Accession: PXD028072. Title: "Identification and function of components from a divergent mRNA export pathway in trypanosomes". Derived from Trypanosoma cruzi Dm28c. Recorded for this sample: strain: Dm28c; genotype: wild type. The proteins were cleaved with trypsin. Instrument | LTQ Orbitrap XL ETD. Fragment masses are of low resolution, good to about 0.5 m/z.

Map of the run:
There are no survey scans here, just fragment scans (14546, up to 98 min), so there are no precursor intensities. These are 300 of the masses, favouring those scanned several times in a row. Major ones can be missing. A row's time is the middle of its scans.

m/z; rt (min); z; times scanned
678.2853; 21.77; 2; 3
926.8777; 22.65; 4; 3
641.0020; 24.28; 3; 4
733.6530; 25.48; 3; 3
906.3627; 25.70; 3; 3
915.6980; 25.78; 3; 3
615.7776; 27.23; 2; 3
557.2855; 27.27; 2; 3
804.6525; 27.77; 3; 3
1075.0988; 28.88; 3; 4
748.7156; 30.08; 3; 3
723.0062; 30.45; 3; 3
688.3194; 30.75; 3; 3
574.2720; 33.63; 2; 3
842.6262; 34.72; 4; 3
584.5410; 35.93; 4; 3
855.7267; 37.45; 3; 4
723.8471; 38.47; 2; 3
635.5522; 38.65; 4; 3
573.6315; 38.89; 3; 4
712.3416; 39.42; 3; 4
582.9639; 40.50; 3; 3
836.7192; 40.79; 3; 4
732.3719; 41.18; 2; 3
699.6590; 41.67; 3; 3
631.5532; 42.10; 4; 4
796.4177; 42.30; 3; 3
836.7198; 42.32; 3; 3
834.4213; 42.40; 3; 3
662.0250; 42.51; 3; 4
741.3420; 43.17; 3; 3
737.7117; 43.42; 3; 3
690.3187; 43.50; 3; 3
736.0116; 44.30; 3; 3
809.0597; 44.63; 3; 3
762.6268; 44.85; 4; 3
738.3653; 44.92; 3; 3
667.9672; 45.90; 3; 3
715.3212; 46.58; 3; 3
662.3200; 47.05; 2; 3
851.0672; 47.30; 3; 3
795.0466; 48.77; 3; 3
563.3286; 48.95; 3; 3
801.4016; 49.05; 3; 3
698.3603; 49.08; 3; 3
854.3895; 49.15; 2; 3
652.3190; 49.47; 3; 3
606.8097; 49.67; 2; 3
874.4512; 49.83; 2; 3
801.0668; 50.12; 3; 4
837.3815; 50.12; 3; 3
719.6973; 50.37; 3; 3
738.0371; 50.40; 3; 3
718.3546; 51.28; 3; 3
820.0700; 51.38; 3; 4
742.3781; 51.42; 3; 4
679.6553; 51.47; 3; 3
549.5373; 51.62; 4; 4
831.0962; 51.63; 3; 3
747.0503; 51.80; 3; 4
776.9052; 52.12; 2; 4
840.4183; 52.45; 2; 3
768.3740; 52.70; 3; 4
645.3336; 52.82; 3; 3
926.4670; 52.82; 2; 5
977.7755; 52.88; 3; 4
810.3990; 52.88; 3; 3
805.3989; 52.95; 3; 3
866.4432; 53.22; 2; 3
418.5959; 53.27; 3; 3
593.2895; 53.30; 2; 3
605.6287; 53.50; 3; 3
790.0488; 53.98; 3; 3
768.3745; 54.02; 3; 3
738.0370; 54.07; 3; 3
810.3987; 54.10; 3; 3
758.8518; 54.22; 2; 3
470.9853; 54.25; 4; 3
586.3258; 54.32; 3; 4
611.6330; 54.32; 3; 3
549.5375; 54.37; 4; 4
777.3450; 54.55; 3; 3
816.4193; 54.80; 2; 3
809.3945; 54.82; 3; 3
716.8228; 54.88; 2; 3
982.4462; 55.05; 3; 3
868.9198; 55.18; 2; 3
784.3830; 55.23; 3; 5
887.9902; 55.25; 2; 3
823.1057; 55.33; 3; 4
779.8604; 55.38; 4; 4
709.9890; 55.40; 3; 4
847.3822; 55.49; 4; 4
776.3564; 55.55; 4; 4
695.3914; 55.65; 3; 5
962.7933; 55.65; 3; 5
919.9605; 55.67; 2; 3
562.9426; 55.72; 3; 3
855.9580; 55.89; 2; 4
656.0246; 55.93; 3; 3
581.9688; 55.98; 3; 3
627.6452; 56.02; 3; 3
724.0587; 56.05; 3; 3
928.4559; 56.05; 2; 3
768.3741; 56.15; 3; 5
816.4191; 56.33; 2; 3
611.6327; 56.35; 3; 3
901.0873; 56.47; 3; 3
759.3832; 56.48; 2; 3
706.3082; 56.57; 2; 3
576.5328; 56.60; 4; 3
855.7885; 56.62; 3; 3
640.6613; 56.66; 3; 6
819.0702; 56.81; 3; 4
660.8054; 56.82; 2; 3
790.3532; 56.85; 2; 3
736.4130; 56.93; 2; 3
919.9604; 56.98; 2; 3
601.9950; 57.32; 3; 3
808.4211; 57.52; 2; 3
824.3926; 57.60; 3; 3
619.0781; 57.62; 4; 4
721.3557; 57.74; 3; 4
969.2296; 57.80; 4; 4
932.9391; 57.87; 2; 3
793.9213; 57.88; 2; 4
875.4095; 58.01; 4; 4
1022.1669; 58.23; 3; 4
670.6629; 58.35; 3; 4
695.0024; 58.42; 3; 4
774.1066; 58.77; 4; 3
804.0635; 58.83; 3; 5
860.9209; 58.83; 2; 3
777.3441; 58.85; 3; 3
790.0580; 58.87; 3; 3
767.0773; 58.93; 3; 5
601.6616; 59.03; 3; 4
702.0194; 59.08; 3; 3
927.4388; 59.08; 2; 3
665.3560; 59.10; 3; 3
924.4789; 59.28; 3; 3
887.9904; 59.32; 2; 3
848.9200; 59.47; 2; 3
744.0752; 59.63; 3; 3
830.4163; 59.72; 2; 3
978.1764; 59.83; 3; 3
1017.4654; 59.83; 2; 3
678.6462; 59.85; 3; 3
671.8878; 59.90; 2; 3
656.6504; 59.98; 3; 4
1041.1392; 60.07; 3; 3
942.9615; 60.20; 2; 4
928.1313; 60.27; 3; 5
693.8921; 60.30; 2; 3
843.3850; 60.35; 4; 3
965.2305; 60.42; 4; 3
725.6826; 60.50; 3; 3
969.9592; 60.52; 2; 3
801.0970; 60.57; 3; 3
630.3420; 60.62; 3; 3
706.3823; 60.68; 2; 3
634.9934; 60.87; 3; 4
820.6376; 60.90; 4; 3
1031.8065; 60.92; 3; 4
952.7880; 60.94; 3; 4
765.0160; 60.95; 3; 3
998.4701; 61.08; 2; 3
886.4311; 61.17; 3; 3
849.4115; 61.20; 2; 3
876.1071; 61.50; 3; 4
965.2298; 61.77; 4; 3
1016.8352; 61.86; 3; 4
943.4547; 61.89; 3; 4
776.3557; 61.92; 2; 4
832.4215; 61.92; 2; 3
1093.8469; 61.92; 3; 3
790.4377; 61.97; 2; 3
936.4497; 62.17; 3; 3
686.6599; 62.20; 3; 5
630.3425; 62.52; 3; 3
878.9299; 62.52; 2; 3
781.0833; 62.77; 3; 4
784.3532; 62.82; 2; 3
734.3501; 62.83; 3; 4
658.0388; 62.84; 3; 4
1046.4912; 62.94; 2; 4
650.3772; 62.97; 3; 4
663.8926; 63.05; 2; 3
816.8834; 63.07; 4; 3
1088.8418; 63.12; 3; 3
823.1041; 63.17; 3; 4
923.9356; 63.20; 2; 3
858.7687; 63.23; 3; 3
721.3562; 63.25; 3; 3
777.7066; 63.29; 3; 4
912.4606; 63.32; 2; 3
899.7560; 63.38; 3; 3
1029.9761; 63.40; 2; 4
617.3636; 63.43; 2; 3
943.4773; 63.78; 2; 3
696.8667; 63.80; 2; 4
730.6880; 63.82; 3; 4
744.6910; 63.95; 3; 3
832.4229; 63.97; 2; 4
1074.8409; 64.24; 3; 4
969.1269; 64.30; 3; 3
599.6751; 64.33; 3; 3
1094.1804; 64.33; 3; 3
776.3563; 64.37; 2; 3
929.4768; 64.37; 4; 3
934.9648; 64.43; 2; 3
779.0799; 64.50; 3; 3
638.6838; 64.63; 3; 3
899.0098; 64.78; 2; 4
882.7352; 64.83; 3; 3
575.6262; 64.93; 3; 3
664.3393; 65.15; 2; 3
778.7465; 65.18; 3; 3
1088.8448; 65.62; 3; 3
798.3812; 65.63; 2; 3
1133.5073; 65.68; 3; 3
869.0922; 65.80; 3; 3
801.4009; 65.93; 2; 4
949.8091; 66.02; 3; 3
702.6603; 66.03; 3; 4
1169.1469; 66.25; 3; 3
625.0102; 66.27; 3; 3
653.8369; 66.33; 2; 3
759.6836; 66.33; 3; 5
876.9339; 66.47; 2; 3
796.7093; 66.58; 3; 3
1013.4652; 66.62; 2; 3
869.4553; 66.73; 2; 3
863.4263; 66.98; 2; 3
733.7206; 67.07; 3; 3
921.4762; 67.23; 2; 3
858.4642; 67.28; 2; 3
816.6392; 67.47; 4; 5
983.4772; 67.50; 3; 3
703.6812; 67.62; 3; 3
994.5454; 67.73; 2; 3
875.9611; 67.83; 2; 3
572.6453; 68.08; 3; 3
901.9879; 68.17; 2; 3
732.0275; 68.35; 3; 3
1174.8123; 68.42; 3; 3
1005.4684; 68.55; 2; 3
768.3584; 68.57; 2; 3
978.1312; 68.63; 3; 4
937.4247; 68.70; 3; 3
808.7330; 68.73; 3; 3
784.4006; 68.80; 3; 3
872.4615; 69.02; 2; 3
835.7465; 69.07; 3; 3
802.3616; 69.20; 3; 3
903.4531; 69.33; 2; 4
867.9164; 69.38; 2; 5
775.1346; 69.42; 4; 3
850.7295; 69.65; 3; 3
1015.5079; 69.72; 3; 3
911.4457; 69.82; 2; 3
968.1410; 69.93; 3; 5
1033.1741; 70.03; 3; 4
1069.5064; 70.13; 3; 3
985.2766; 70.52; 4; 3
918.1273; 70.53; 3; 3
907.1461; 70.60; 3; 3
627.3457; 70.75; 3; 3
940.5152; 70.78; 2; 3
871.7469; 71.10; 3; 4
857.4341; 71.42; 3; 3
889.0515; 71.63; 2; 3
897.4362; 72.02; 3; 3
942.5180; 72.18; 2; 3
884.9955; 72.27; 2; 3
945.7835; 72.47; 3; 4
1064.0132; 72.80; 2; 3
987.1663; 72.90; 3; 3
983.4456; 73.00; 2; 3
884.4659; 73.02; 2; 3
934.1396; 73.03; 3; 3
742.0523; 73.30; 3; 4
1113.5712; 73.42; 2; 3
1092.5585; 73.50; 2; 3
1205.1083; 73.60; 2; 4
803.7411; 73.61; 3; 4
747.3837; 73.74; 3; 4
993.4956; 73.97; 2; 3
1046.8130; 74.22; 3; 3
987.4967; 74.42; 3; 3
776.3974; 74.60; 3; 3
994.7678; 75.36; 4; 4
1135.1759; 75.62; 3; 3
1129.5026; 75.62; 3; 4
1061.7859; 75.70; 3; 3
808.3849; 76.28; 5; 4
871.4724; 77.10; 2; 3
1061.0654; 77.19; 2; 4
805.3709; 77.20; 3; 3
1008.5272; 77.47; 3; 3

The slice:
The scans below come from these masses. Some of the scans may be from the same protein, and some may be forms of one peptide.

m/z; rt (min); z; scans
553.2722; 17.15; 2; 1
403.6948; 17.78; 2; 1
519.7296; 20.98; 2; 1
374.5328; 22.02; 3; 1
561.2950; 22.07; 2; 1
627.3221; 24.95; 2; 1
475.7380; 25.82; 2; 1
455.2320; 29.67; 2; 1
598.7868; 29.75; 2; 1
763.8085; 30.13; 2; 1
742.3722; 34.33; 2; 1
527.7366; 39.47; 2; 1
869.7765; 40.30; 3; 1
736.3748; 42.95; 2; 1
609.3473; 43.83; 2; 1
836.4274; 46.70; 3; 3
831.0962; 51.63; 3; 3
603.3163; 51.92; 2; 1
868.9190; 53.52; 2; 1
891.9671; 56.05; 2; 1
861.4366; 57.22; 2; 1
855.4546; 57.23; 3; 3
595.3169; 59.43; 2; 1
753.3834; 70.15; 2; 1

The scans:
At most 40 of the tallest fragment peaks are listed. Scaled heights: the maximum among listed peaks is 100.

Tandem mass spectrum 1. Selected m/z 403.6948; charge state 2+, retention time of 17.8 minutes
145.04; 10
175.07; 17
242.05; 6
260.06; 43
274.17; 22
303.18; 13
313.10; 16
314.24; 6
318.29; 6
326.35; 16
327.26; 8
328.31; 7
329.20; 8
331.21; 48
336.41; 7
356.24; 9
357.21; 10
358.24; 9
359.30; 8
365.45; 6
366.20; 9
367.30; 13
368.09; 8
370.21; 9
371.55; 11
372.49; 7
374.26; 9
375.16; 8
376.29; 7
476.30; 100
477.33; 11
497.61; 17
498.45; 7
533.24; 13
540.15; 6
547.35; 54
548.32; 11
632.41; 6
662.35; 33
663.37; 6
Explained peaks:
- b2, 145.04
- y1, 175.07
- b3-18, 242.05
- b3, 260.06
- y2, 274.17
- a4, 303.18
- b4-18, 313.10
- b4, 331.21
- y4, 476.30
- y4+i, 477.33
- b6, 533.24
- y5, 547.35
- y5+i, 548.32
- b7, 632.41
- y6, 662.35
- y6+i, 663.37
Candidate sequences: {"SGDAAMVR": "almost certain, 99%"}

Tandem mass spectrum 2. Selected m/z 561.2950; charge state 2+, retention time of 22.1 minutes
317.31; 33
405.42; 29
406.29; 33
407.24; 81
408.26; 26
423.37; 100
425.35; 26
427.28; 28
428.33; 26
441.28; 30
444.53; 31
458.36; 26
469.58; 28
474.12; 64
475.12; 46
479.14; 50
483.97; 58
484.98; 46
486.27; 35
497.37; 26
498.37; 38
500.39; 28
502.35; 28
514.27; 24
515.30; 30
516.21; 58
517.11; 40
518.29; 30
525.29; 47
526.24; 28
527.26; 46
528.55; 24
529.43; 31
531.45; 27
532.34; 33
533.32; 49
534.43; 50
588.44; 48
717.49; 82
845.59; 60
Explained peaks:
- y3, 317.31
- b3, 405.42
- y8^2, 423.37
- y5-17, 500.39
- b4, 534.43
- y6, 588.44
- y7, 717.49
- y8, 845.59
Candidate sequences: {"FEKEAAEIGK": "almost certain, 99%"}

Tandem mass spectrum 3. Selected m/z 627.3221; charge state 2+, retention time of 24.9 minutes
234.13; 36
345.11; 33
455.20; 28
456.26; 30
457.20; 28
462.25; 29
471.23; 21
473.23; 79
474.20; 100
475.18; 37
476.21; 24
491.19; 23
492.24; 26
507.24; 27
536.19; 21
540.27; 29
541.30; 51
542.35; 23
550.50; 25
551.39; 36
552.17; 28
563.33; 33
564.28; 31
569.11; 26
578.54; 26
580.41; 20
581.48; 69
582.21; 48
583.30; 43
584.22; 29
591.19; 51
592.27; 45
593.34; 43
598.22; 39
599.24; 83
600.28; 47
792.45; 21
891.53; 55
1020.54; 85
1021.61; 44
Explained peaks:
- y2, 234.13
- y4, 462.25
- y9-18^2, 540.27
- y5, 563.33
- b6, 792.45
- b7, 891.53
- b8, 1020.54
- b8+i, 1021.61
Candidate sequences: {"RLEYETVESK": "almost certain, 99%"}

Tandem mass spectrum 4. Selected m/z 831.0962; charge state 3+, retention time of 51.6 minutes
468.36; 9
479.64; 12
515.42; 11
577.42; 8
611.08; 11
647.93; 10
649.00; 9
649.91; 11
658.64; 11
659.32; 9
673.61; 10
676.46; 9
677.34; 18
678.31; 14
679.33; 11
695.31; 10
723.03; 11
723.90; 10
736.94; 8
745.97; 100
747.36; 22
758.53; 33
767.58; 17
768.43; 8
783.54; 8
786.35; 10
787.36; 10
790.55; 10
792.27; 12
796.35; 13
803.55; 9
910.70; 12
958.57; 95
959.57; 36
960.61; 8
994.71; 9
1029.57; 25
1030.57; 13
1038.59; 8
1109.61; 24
Explained peaks:
- y10^2, 515.42
- y5, 577.42
- b13^2, 658.64
- y6-17, 659.32
- y6, 676.46
- b14-18^2, 723.03
- b7, 747.36
- b15-18^2, 758.53
- b15^2, 767.58
- y7, 790.55
- y15^2, 796.35
- y9, 958.57
- y9+i, 959.57
- y10, 1029.57
- y10+i, 1030.57
Candidate sequences: {"VETGTMKPGDVVTFAPANVTTEVK": "highly likely, 90%"}

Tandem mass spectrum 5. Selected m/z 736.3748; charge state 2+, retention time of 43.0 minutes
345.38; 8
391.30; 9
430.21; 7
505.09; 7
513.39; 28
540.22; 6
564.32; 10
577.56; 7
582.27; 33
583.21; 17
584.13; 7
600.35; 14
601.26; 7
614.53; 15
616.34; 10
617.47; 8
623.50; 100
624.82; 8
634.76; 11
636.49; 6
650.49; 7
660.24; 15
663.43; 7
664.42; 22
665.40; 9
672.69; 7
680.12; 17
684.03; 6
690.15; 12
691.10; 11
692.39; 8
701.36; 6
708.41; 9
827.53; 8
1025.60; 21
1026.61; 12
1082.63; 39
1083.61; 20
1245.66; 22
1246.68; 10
Explained peaks:
- y3, 391.30
- y9^2, 513.39
- y5, 577.56
- y11-18^2, 614.53
- y11^2, 623.50
- y6, 664.42
- y6+i, 665.40
- y12^2, 680.12
- y7, 827.53
- y9, 1025.60
- y9+i, 1026.61
- y10, 1082.63
- y10+i, 1083.61
- y11, 1245.66
- y11+i, 1246.68
Candidate sequences: {"ILYGPTYSSVTDR": "almost certain, 99%"}

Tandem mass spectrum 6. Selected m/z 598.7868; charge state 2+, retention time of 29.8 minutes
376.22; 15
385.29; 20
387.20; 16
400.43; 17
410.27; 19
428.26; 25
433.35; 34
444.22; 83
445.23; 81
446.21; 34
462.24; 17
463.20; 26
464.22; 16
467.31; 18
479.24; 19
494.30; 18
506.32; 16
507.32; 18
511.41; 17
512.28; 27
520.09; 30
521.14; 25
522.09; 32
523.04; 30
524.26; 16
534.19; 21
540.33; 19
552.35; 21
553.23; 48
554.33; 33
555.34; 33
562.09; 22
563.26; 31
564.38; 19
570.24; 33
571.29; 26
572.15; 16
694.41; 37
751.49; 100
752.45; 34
Explained peaks: nothing assigned
Candidate sequences: no peptide assigned

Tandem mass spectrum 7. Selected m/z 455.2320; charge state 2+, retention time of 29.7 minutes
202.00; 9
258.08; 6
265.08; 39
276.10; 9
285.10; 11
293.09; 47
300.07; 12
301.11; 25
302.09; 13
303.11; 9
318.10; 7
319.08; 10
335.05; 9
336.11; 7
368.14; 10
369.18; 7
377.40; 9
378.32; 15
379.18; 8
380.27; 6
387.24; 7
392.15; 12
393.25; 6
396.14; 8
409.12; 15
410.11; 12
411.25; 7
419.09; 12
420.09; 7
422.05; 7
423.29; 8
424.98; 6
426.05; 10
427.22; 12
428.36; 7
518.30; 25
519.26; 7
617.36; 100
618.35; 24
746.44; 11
Explained peaks:
- y2-18, 258.08
- a2, 265.08
- y2, 276.10
- b2, 293.09
- y3-18, 387.24
- b3, 392.15
- y4, 518.30
- y4+i, 519.26
- y5, 617.36
- y5+i, 618.35
- y6, 746.44
Candidate sequences: {"YEVLEEK": "almost certain, 98%"}

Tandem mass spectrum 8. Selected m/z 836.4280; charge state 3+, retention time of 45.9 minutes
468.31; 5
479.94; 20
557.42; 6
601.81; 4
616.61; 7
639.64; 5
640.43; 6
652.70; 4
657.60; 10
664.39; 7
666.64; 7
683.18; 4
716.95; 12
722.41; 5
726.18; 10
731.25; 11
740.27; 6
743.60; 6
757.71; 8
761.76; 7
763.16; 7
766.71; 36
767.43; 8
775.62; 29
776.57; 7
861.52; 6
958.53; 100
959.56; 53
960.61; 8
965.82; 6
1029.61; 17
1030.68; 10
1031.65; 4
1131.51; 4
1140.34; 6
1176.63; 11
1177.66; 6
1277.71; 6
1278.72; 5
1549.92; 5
Against scan 4, the neutral mass is about 16.00 Da heavier. Shared peaks include that scan's y9 and y10. Shifted by that mass, divided by the ion's charge: that scan's b15^2 to 775.62.
Explained peaks:
- y9^2, 479.94
- y12^2, 639.64
- b13-18^2, 657.60
- b14-18^2 or b14-17^2, 731.25
- b15-18^2, 766.71
- b15^2, 775.62
- y8, 861.52
- y9, 958.53
- y9+i, 959.56
- y10, 1029.61
- y10+i, 1030.68
- y22^2, 1140.34
- y11, 1176.63
- y11+i, 1177.66
- y12, 1277.71
- y12+i, 1278.72
Candidate sequences: {"VETGTM[Oxidation]KPGDVVTFAPANVTTEVK": "highly likely, 90%"}

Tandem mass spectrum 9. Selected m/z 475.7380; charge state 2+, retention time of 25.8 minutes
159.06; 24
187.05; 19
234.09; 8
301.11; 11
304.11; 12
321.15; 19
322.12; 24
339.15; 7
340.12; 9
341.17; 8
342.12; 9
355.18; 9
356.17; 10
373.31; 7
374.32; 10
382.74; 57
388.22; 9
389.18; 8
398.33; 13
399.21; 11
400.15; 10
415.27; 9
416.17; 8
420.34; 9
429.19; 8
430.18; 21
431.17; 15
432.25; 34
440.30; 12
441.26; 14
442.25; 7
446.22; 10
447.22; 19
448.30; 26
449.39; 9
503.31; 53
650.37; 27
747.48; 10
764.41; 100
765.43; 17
Explained peaks:
- a2, 159.06
- b2, 187.05
- b3, 301.11
- y2, 304.11
- y6^2, 382.74
- y3-17, 415.27
- b4-18, 430.18
- y3, 432.25
- b4, 448.30
- b4+i, 449.39
- y4, 503.31
- y5, 650.37
- y6, 764.41
- y6+i, 765.43
Candidate sequences: {"SVNFAQER": "almost certain, 99%"}

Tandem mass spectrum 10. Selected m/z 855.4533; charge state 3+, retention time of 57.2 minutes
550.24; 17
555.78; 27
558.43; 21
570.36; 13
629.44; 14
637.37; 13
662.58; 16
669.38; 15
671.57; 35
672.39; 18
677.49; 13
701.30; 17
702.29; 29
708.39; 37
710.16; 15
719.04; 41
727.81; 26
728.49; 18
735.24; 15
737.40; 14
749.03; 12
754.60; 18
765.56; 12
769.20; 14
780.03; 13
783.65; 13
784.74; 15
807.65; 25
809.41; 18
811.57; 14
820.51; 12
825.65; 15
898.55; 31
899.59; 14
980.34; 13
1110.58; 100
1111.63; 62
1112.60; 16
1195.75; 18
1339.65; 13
Explained peaks:
- y5, 558.43
- y6, 629.44
- b13-18^2, 662.58
- b13^2, 671.57
- b14-18^2, 719.04
- b14^2, 727.81
- y16^2, 784.74
- y9 or b8, 898.55
- y11, 1110.58
- y11+i, 1111.63
- b24^2, 1195.75
Candidate sequences: {"NSWKPALTVTGADLPDPATAGNVIR": "highly likely, 90%"}

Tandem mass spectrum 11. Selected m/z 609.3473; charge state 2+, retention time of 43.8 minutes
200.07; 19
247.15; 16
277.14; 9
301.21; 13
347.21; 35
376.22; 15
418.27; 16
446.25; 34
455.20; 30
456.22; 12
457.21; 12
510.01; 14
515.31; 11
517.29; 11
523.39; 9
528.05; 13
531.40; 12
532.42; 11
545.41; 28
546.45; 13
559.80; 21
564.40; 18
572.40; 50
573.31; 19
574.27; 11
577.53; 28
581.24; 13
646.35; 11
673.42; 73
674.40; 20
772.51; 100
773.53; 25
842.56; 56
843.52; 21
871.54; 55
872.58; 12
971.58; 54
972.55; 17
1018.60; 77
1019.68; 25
Explained peaks:
- b2, 200.07
- y3, 301.21
- b3, 347.21
- a4, 418.27
- b4, 446.25
- y10^2, 510.01
- y5, 515.31
- a5, 517.29
- b5, 545.41
- b5+i, 546.45
- y6, 572.40
- y6+i, 573.31
- b6, 646.35
- y7, 673.42
- y7+i, 674.40
- y8, 772.51
- y8+i, 773.53
- y9, 871.54
- y9+i, 872.58
- y10, 1018.60
- y10+i, 1019.68
Candidate sequences: {"AQFVVTGTLGPK": "almost certain, 99%"}

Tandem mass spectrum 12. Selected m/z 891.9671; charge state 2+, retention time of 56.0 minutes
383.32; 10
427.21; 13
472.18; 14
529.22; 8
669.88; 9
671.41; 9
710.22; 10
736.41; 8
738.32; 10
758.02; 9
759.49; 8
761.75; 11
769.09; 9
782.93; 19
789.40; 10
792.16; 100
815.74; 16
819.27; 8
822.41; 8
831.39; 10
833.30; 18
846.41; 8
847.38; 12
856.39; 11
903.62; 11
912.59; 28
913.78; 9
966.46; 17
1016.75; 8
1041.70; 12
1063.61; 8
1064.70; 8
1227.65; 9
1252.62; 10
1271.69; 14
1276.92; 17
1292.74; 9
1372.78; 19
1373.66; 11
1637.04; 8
Explained peaks:
- a4, 383.32
- y14-18^2, 782.93
- y14^2, 792.16
- y7, 815.74
- y8, 912.59
- y8+i, 913.78
- y9, 1041.70
- b12, 1252.62
- y11, 1271.69
- y12, 1372.78
- y12+i, 1373.66
- b15, 1637.04
Candidate sequences: {"LSPITDDEPQGVWVVK": "almost certain, 99%"}

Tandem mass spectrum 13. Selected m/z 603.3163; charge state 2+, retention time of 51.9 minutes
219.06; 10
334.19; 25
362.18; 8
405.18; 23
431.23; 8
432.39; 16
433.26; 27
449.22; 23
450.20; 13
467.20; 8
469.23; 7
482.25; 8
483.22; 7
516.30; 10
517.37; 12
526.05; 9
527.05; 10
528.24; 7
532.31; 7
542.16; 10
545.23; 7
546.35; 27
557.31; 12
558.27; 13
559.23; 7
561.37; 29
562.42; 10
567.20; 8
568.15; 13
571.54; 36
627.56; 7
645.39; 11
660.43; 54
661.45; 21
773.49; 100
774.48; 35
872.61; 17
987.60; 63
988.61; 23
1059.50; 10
Explained peaks:
- b2, 219.06
- b3, 334.19
- a4, 405.18
- y3, 432.39
- b4, 433.26
- b5, 546.35
- y4, 561.37
- y4+i, 562.42
- y9^2, 568.15
- b6-18, 627.56
- b6, 645.39
- y5, 660.43
- y5+i, 661.45
- y6, 773.49
- y7, 872.61
- y8, 987.60
- y8+i, 988.61
- b9, 1059.50
Candidate sequences: {"AM[Oxidation]DVIVEWVK": "almost certain, 99%"}

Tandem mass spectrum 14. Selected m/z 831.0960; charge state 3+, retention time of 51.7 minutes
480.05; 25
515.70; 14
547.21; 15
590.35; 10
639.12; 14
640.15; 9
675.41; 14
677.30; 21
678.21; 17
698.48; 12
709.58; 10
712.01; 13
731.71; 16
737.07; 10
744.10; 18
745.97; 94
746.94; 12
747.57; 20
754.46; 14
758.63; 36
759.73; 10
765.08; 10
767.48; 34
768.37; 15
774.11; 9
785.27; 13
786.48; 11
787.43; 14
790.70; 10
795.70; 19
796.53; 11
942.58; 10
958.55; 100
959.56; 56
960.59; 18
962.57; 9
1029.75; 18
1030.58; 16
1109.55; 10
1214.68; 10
The same precursor as scan 4 and at about the same time. Recurring here: scan 4's b7, b15^2, y7, y9, y10 and y10^2.
Explained peaks:
- y9^2, 480.05
- y10^2, 515.70
- b7, 747.57
- b15-18^2, 758.63
- b15^2, 767.48
- y7, 790.70
- y9, 958.55
- y9+i, 959.56
- y10, 1029.75
- b12, 1214.68
Candidate sequences: {"VETGTMKPGDVVTFAPANVTTEVK": "highly likely, 90%"}

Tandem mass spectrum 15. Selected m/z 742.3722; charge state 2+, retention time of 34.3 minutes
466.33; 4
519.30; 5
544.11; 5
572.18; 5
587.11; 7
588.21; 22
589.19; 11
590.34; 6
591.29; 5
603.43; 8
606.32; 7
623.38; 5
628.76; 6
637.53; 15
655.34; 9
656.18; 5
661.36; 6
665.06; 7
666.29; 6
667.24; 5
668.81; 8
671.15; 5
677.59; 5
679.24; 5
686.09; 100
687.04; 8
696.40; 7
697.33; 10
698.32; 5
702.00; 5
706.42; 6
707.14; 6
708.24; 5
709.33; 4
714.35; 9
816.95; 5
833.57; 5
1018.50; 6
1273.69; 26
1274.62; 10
Explained peaks:
- b5, 466.33
- y6, 603.43
- a7, 623.38
- y13^2, 637.53
- y14^2, 686.09
- y8, 833.57
- y10, 1018.50
- y13, 1273.69
- y13+i, 1274.62
Candidate sequences: {"LPPSANADDAANSLK": "highly likely, 90%"}

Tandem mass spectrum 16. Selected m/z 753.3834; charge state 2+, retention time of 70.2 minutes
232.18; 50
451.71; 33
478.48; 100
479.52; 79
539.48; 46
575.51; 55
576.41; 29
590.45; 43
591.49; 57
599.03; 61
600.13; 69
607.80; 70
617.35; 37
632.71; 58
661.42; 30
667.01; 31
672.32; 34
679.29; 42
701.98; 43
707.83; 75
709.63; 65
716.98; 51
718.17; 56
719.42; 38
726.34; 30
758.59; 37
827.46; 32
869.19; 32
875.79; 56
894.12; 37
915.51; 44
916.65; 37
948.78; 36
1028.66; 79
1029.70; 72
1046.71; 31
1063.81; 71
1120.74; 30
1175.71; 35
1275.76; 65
Explained peaks:
- y2, 232.18
- y4, 478.48
- y5, 591.49
- b10, 915.51
- b11, 1028.66
- b12, 1175.71
Candidate sequences: {"[Acetyl]-SSVAGDADGLLFVGR": "highly likely, 90%"}

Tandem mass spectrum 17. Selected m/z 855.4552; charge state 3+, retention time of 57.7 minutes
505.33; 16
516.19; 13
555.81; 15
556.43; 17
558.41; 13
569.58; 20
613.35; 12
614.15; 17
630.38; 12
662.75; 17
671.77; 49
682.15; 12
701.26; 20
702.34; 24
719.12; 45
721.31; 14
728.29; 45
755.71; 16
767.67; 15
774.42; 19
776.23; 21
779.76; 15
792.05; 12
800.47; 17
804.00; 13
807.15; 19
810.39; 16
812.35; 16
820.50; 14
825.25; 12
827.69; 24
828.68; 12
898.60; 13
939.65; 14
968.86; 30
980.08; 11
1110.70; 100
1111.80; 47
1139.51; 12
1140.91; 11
Same precursor as scan 10 and at about the same time. Recurring here: scan 10's b13^2, b14^2, y5 and y11.
Explained peaks:
- b4, 516.19
- y11^2, 555.81
- y5, 558.41
- b5, 613.35
- b12^2, 614.15
- b13^2, 671.77
- b14-18^2, 719.12
- b14^2, 728.29
- y9 or b8, 898.60
- b19^2, 968.86
- y11, 1110.70
- y11+i, 1111.80
- b23^2, 1139.51
Candidate sequences: {"NSWKPALTVTGADLPDPATAGNVIR": "highly likely, 90%"}

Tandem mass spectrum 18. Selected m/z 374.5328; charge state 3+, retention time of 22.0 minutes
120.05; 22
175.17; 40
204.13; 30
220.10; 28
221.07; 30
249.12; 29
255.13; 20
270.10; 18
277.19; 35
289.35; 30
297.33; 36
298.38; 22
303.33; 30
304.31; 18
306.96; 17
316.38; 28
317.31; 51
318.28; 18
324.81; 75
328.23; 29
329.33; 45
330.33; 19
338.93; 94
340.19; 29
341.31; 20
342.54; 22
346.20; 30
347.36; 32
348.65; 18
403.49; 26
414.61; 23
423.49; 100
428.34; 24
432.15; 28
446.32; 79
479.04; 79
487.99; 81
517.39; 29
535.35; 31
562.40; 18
Explained peaks:
- y2, 204.13
- a2, 249.12
- b2, 277.19
- b5^2, 303.33
- y3, 317.31
- b6^2, 338.93
- b7^2, 403.49
- y8^2, 423.49
- y4-18, 428.34
- y4, 446.32
- y9^2, 487.99
- y5, 517.39
Candidate sequences: {"FEKEAAEIGK": "almost certain, 99%"}

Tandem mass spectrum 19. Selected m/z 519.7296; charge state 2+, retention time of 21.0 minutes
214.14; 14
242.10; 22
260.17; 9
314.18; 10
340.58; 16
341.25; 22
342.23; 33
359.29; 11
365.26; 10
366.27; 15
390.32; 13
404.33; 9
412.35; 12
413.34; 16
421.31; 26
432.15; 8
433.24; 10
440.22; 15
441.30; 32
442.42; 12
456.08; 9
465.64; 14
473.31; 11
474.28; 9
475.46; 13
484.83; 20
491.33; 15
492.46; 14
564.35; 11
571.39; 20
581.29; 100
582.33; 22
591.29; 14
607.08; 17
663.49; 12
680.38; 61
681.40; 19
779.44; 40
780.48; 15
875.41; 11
Explained peaks:
- b2-18, 242.10
- b2, 260.17
- b3-18, 341.25
- b3-17, 342.23
- b3, 359.29
- y6^2, 390.32
- y3-17, 404.33
- y3, 421.31
- b4-18, 440.22
- b4-17, 441.30
- b4-17+i, 442.42
- y4, 581.29
- y4+i, 582.33
- y5, 680.38
- y5+i, 681.40
- y6, 779.44
- y6+i, 780.48
- b7-17, 875.41
Candidate sequences: {"QMVVC[Carbamidomethyl]C[Carbamidomethyl]NK": "almost certain, 99%"}

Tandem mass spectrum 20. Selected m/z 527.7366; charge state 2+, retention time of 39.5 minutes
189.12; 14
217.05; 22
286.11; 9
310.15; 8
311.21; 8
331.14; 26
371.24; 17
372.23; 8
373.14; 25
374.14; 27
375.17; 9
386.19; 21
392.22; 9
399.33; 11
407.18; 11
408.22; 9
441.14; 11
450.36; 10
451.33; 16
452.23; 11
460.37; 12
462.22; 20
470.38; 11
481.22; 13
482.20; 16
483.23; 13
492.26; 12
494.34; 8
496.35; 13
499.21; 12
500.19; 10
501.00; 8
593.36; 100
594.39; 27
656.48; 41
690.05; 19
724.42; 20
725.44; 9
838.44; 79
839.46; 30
Explained peaks:
- a2, 189.12
- b2, 217.05
- y2, 310.15
- b3, 331.14
- b4, 462.22
- y3, 496.35
- y4, 593.36
- y4+i, 594.39
- y5, 724.42
- y5+i, 725.44
- y6, 838.44
- y6+i, 839.46
Candidate sequences: {"SENMPWYK": "almost certain, 99%"}

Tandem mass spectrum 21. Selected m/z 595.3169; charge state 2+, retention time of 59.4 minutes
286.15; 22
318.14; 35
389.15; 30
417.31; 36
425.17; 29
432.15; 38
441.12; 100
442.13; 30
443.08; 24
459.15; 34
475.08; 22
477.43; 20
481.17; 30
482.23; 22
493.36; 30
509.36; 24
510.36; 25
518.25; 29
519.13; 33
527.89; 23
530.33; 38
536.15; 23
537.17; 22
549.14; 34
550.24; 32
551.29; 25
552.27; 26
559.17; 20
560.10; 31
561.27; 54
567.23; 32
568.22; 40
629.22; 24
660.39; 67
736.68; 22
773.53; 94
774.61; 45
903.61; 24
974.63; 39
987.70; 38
Relative to scan 13, this peptide measures about 16.00 Da lighter. The peaks in common include that scan's y3, y4, y5, y6 and y8. Moved by the same mass, divided by the ion's charge: scan 13's b3 to 318.14, b4 to 417.31, b5 to 530.33, b6 to 629.22, y9^2 to 560.10.
Explained peaks:
- b3, 318.14
- a4, 389.15
- b4, 417.31
- y3, 432.15
- b5, 530.33
- y9^2, 560.10
- y4, 561.27
- b6, 629.22
- y5, 660.39
- y6, 773.53
- y6+i, 774.61
- y8, 987.70
Candidate sequences: {"AMDVIVEWVK": "almost certain, 99%"}

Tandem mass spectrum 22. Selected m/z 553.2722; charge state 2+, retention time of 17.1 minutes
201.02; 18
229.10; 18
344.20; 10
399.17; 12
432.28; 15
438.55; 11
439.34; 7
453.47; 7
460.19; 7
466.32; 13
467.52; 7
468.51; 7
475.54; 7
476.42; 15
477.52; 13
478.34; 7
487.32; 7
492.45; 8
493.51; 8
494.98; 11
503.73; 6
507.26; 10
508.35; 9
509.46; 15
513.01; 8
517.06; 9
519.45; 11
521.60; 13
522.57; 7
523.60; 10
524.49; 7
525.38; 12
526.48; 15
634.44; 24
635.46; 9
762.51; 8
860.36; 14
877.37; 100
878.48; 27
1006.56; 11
Explained peaks:
- a2, 201.02
- b2, 229.10
- b3, 344.20
- y4, 432.28
- y9-18^2, 494.98
- y9^2, 503.73
- y6, 634.44
- y6+i, 635.46
- y7, 762.51
- b8, 860.36
- y8, 877.37
- y8+i, 878.48
- y9, 1006.56
Candidate sequences: {"VEDQTTGEVK": "almost certain, 99%"}

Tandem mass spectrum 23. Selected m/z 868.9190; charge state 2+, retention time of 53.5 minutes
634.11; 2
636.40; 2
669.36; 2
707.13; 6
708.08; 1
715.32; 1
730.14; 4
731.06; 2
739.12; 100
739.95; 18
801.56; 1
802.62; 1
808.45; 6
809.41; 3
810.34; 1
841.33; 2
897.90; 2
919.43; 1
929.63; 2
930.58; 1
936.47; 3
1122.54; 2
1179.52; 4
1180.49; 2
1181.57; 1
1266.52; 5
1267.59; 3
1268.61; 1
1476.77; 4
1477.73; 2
Explained peaks:
- y5, 636.40
- y13-18^2, 730.14
- y13^2, 739.12
- y7, 808.45
- y7+i, 809.41
- y8, 936.47
- y9, 1122.54
- y10, 1179.52
- y10+i, 1180.49
- y11, 1266.52
- y11+i, 1267.59
- y13, 1476.77
- y13+i, 1477.73
Candidate sequences: {"FIPISGWQGDNM[Oxidation]IDK": "almost certain, 99%"}

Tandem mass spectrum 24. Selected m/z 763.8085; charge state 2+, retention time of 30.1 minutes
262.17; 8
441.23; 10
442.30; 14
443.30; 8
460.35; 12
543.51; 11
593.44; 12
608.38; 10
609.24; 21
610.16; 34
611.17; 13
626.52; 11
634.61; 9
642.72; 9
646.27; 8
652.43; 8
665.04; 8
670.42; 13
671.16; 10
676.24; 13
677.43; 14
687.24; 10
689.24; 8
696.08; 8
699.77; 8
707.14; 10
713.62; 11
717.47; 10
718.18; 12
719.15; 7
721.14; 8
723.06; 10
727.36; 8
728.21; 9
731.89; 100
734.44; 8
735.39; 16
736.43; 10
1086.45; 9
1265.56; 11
Explained peaks:
- y2, 262.17
- b4, 441.23
- y9^2, 593.44
- y10^2, 642.72
- y5, 652.43
- y8, 1086.45
- b10, 1265.56
Candidate sequences: {"[Gln->pyro-Glu]-QMVVC[Carbamidomethyl]C[Carbamidomethyl]NKM[Oxidation]DDK": "highly likely, 90%"}

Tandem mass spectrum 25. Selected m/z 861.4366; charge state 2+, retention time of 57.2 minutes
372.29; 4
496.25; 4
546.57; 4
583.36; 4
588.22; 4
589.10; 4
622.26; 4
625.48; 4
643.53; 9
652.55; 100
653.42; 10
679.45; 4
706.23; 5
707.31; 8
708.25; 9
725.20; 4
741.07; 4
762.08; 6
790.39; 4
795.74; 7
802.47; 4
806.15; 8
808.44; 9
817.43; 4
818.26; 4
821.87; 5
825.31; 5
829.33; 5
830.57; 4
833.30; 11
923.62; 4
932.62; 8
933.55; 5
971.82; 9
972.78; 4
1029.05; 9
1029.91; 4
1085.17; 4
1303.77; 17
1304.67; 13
Explained peaks:
- y3, 372.29
- y5, 622.26
- y11-18^2, 643.53
- y11^2, 652.55
- y6, 679.45
- y7-18, 790.39
- y14^2, 806.15
- y7, 808.44
- y8, 923.62
- y11, 1303.77
- y11+i, 1304.67
Candidate sequences: {"[Gln->pyro-Glu]-QPPLPPWDEGLHPQK": "almost certain, 99%"}

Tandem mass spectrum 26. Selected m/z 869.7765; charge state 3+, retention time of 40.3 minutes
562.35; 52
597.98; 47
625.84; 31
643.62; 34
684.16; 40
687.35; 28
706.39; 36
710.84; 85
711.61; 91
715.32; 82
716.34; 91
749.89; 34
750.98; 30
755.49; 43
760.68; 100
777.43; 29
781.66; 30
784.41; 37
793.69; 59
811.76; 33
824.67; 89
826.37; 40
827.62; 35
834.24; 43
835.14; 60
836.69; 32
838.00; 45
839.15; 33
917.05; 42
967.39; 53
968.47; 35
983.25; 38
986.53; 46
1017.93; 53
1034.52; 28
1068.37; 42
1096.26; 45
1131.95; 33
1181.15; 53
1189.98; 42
Explained peaks:
- y13^2, 710.84
- y7, 755.49
- y14^2, 760.68
- y22^3, 793.69
- y15^2, 824.67
- y8, 826.37
- y23^3, 836.69
- y18^2, 967.39
- b18^2, 983.25
- y9, 986.53
- y19^2, 1017.93
- y20^2, 1068.37
- b20^2, 1096.26
- y21^2 or b21^2, 1131.95
- b22^2, 1181.15
- y22^2, 1189.98
Candidate sequences: {"VEDQTTGEVKVPEAHC[Carbamidomethyl]AIPEAVVK via the M+1 peak": "almost certain, 99%"}

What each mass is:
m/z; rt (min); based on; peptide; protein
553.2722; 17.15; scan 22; VEDQTTGEVK; Peptidase M20/M25/M40 (V5BHA2)
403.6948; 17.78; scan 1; SGDAAMVR; Elongation factor 1-alpha (Ef-1-alpha) (V5DGZ5)
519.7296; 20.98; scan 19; QMVVC[Carbamidomethyl]C[Carbamidomethyl]NK; Elongation factor 1-alpha (Ef-1-alpha) (V5DGZ5)
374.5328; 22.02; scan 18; FEKEAAEIGK; Elongation factor 1-alpha (Ef-1-alpha) (V5DGZ5)
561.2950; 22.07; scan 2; FEKEAAEIGK; Elongation factor 1-alpha (Ef-1-alpha) (V5DGZ5)
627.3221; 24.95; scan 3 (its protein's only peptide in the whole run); RLEYETVESK; Uncharacterized protein (V5BNC2) (rests on one peptide)
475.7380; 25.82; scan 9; SVNFAQER; Elongation factor 1-alpha (Ef-1-alpha) (V5DGZ5)
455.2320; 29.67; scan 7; YEVLEEK; Peptidase M20/M25/M40 (V5BHA2)
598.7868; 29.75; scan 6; unknown; -
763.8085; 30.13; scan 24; [Gln->pyro-Glu]-QMVVC[Carbamidomethyl]C[Carbamidomethyl]NKM[Oxidation]DDK; Elongation factor 1-alpha (Ef-1-alpha) (V5DGZ5)
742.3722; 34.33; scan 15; LPPSANADDAANSLK; Peptidase M20/M25/M40 (V5BHA2)
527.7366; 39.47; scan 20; SENMPWYK; Elongation factor 1-alpha (Ef-1-alpha) (V5DGZ5)
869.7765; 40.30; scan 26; VEDQTTGEVKVPEAHC[Carbamidomethyl]AIPEAVVK via the M+1 peak; Peptidase M20/M25/M40 (V5BHA2)
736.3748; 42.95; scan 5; ILYGPTYSSVTDR; Radial spoke protein RSP9 (A0A2V2W9W9)
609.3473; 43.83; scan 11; AQFVVTGTLGPK; Peptidase M20/M25/M40 (V5BHA2)
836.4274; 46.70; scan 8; VETGTM[Oxidation]KPGDVVTFAPANVTTEVK; Elongation factor 1-alpha (Ef-1-alpha) (V5DGZ5)
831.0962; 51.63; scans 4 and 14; VETGTMKPGDVVTFAPANVTTEVK; Elongation factor 1-alpha (Ef-1-alpha) (V5DGZ5)
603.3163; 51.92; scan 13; AM[Oxidation]DVIVEWVK; Peptidase M20/M25/M40 (V5BHA2)
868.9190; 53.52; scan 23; FIPISGWQGDNM[Oxidation]IDK; Elongation factor 1-alpha (Ef-1-alpha) (V5DGZ5)
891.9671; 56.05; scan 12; LSPITDDEPQGVWVVK; Radial spoke protein RSP9 (A0A2V2W9W9)
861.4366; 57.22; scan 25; [Gln->pyro-Glu]-QPPLPPWDEGLHPQK; Peptidase M20/M25/M40 (V5BHA2)
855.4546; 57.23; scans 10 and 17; NSWKPALTVTGADLPDPATAGNVIR; Peptidase M20/M25/M40 (V5BHA2)
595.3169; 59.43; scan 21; AMDVIVEWVK; Peptidase M20/M25/M40 (V5BHA2)
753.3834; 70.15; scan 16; [Acetyl]-SSVAGDADGLLFVGR; Radial spoke protein RSP9 (A0A2V2W9W9)

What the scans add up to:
- Scans 1, 2, 4, 8, 9, 14, 18, 19, 20, 23 and 24: 8 peptides of Elongation factor 1-alpha (Ef-1-alpha) (TCDM_04654, V5DGZ5). These scans cover residues 42-51, 147-166, 190-212, 255-278 and 384-391 of its 716 residues.
- Scans 5, 12 and 16: 3 peptides of Radial spoke protein RSP9 (C3747_139g92, A0A2V2W9W9). These scans cover residues 2-16 and 260-288 of its 335 residues.
- Scans 7, 10, 11, 13, 15, 17, 21, 22, 25 and 26: 8 peptides of Peptidase M20/M25/M40 (TCDM_06069, V5BHA2). These scans cover residues 50-59, 68-74, 103-117, 248-271, 305-329, 340-354 and 425-436 of its 478 residues.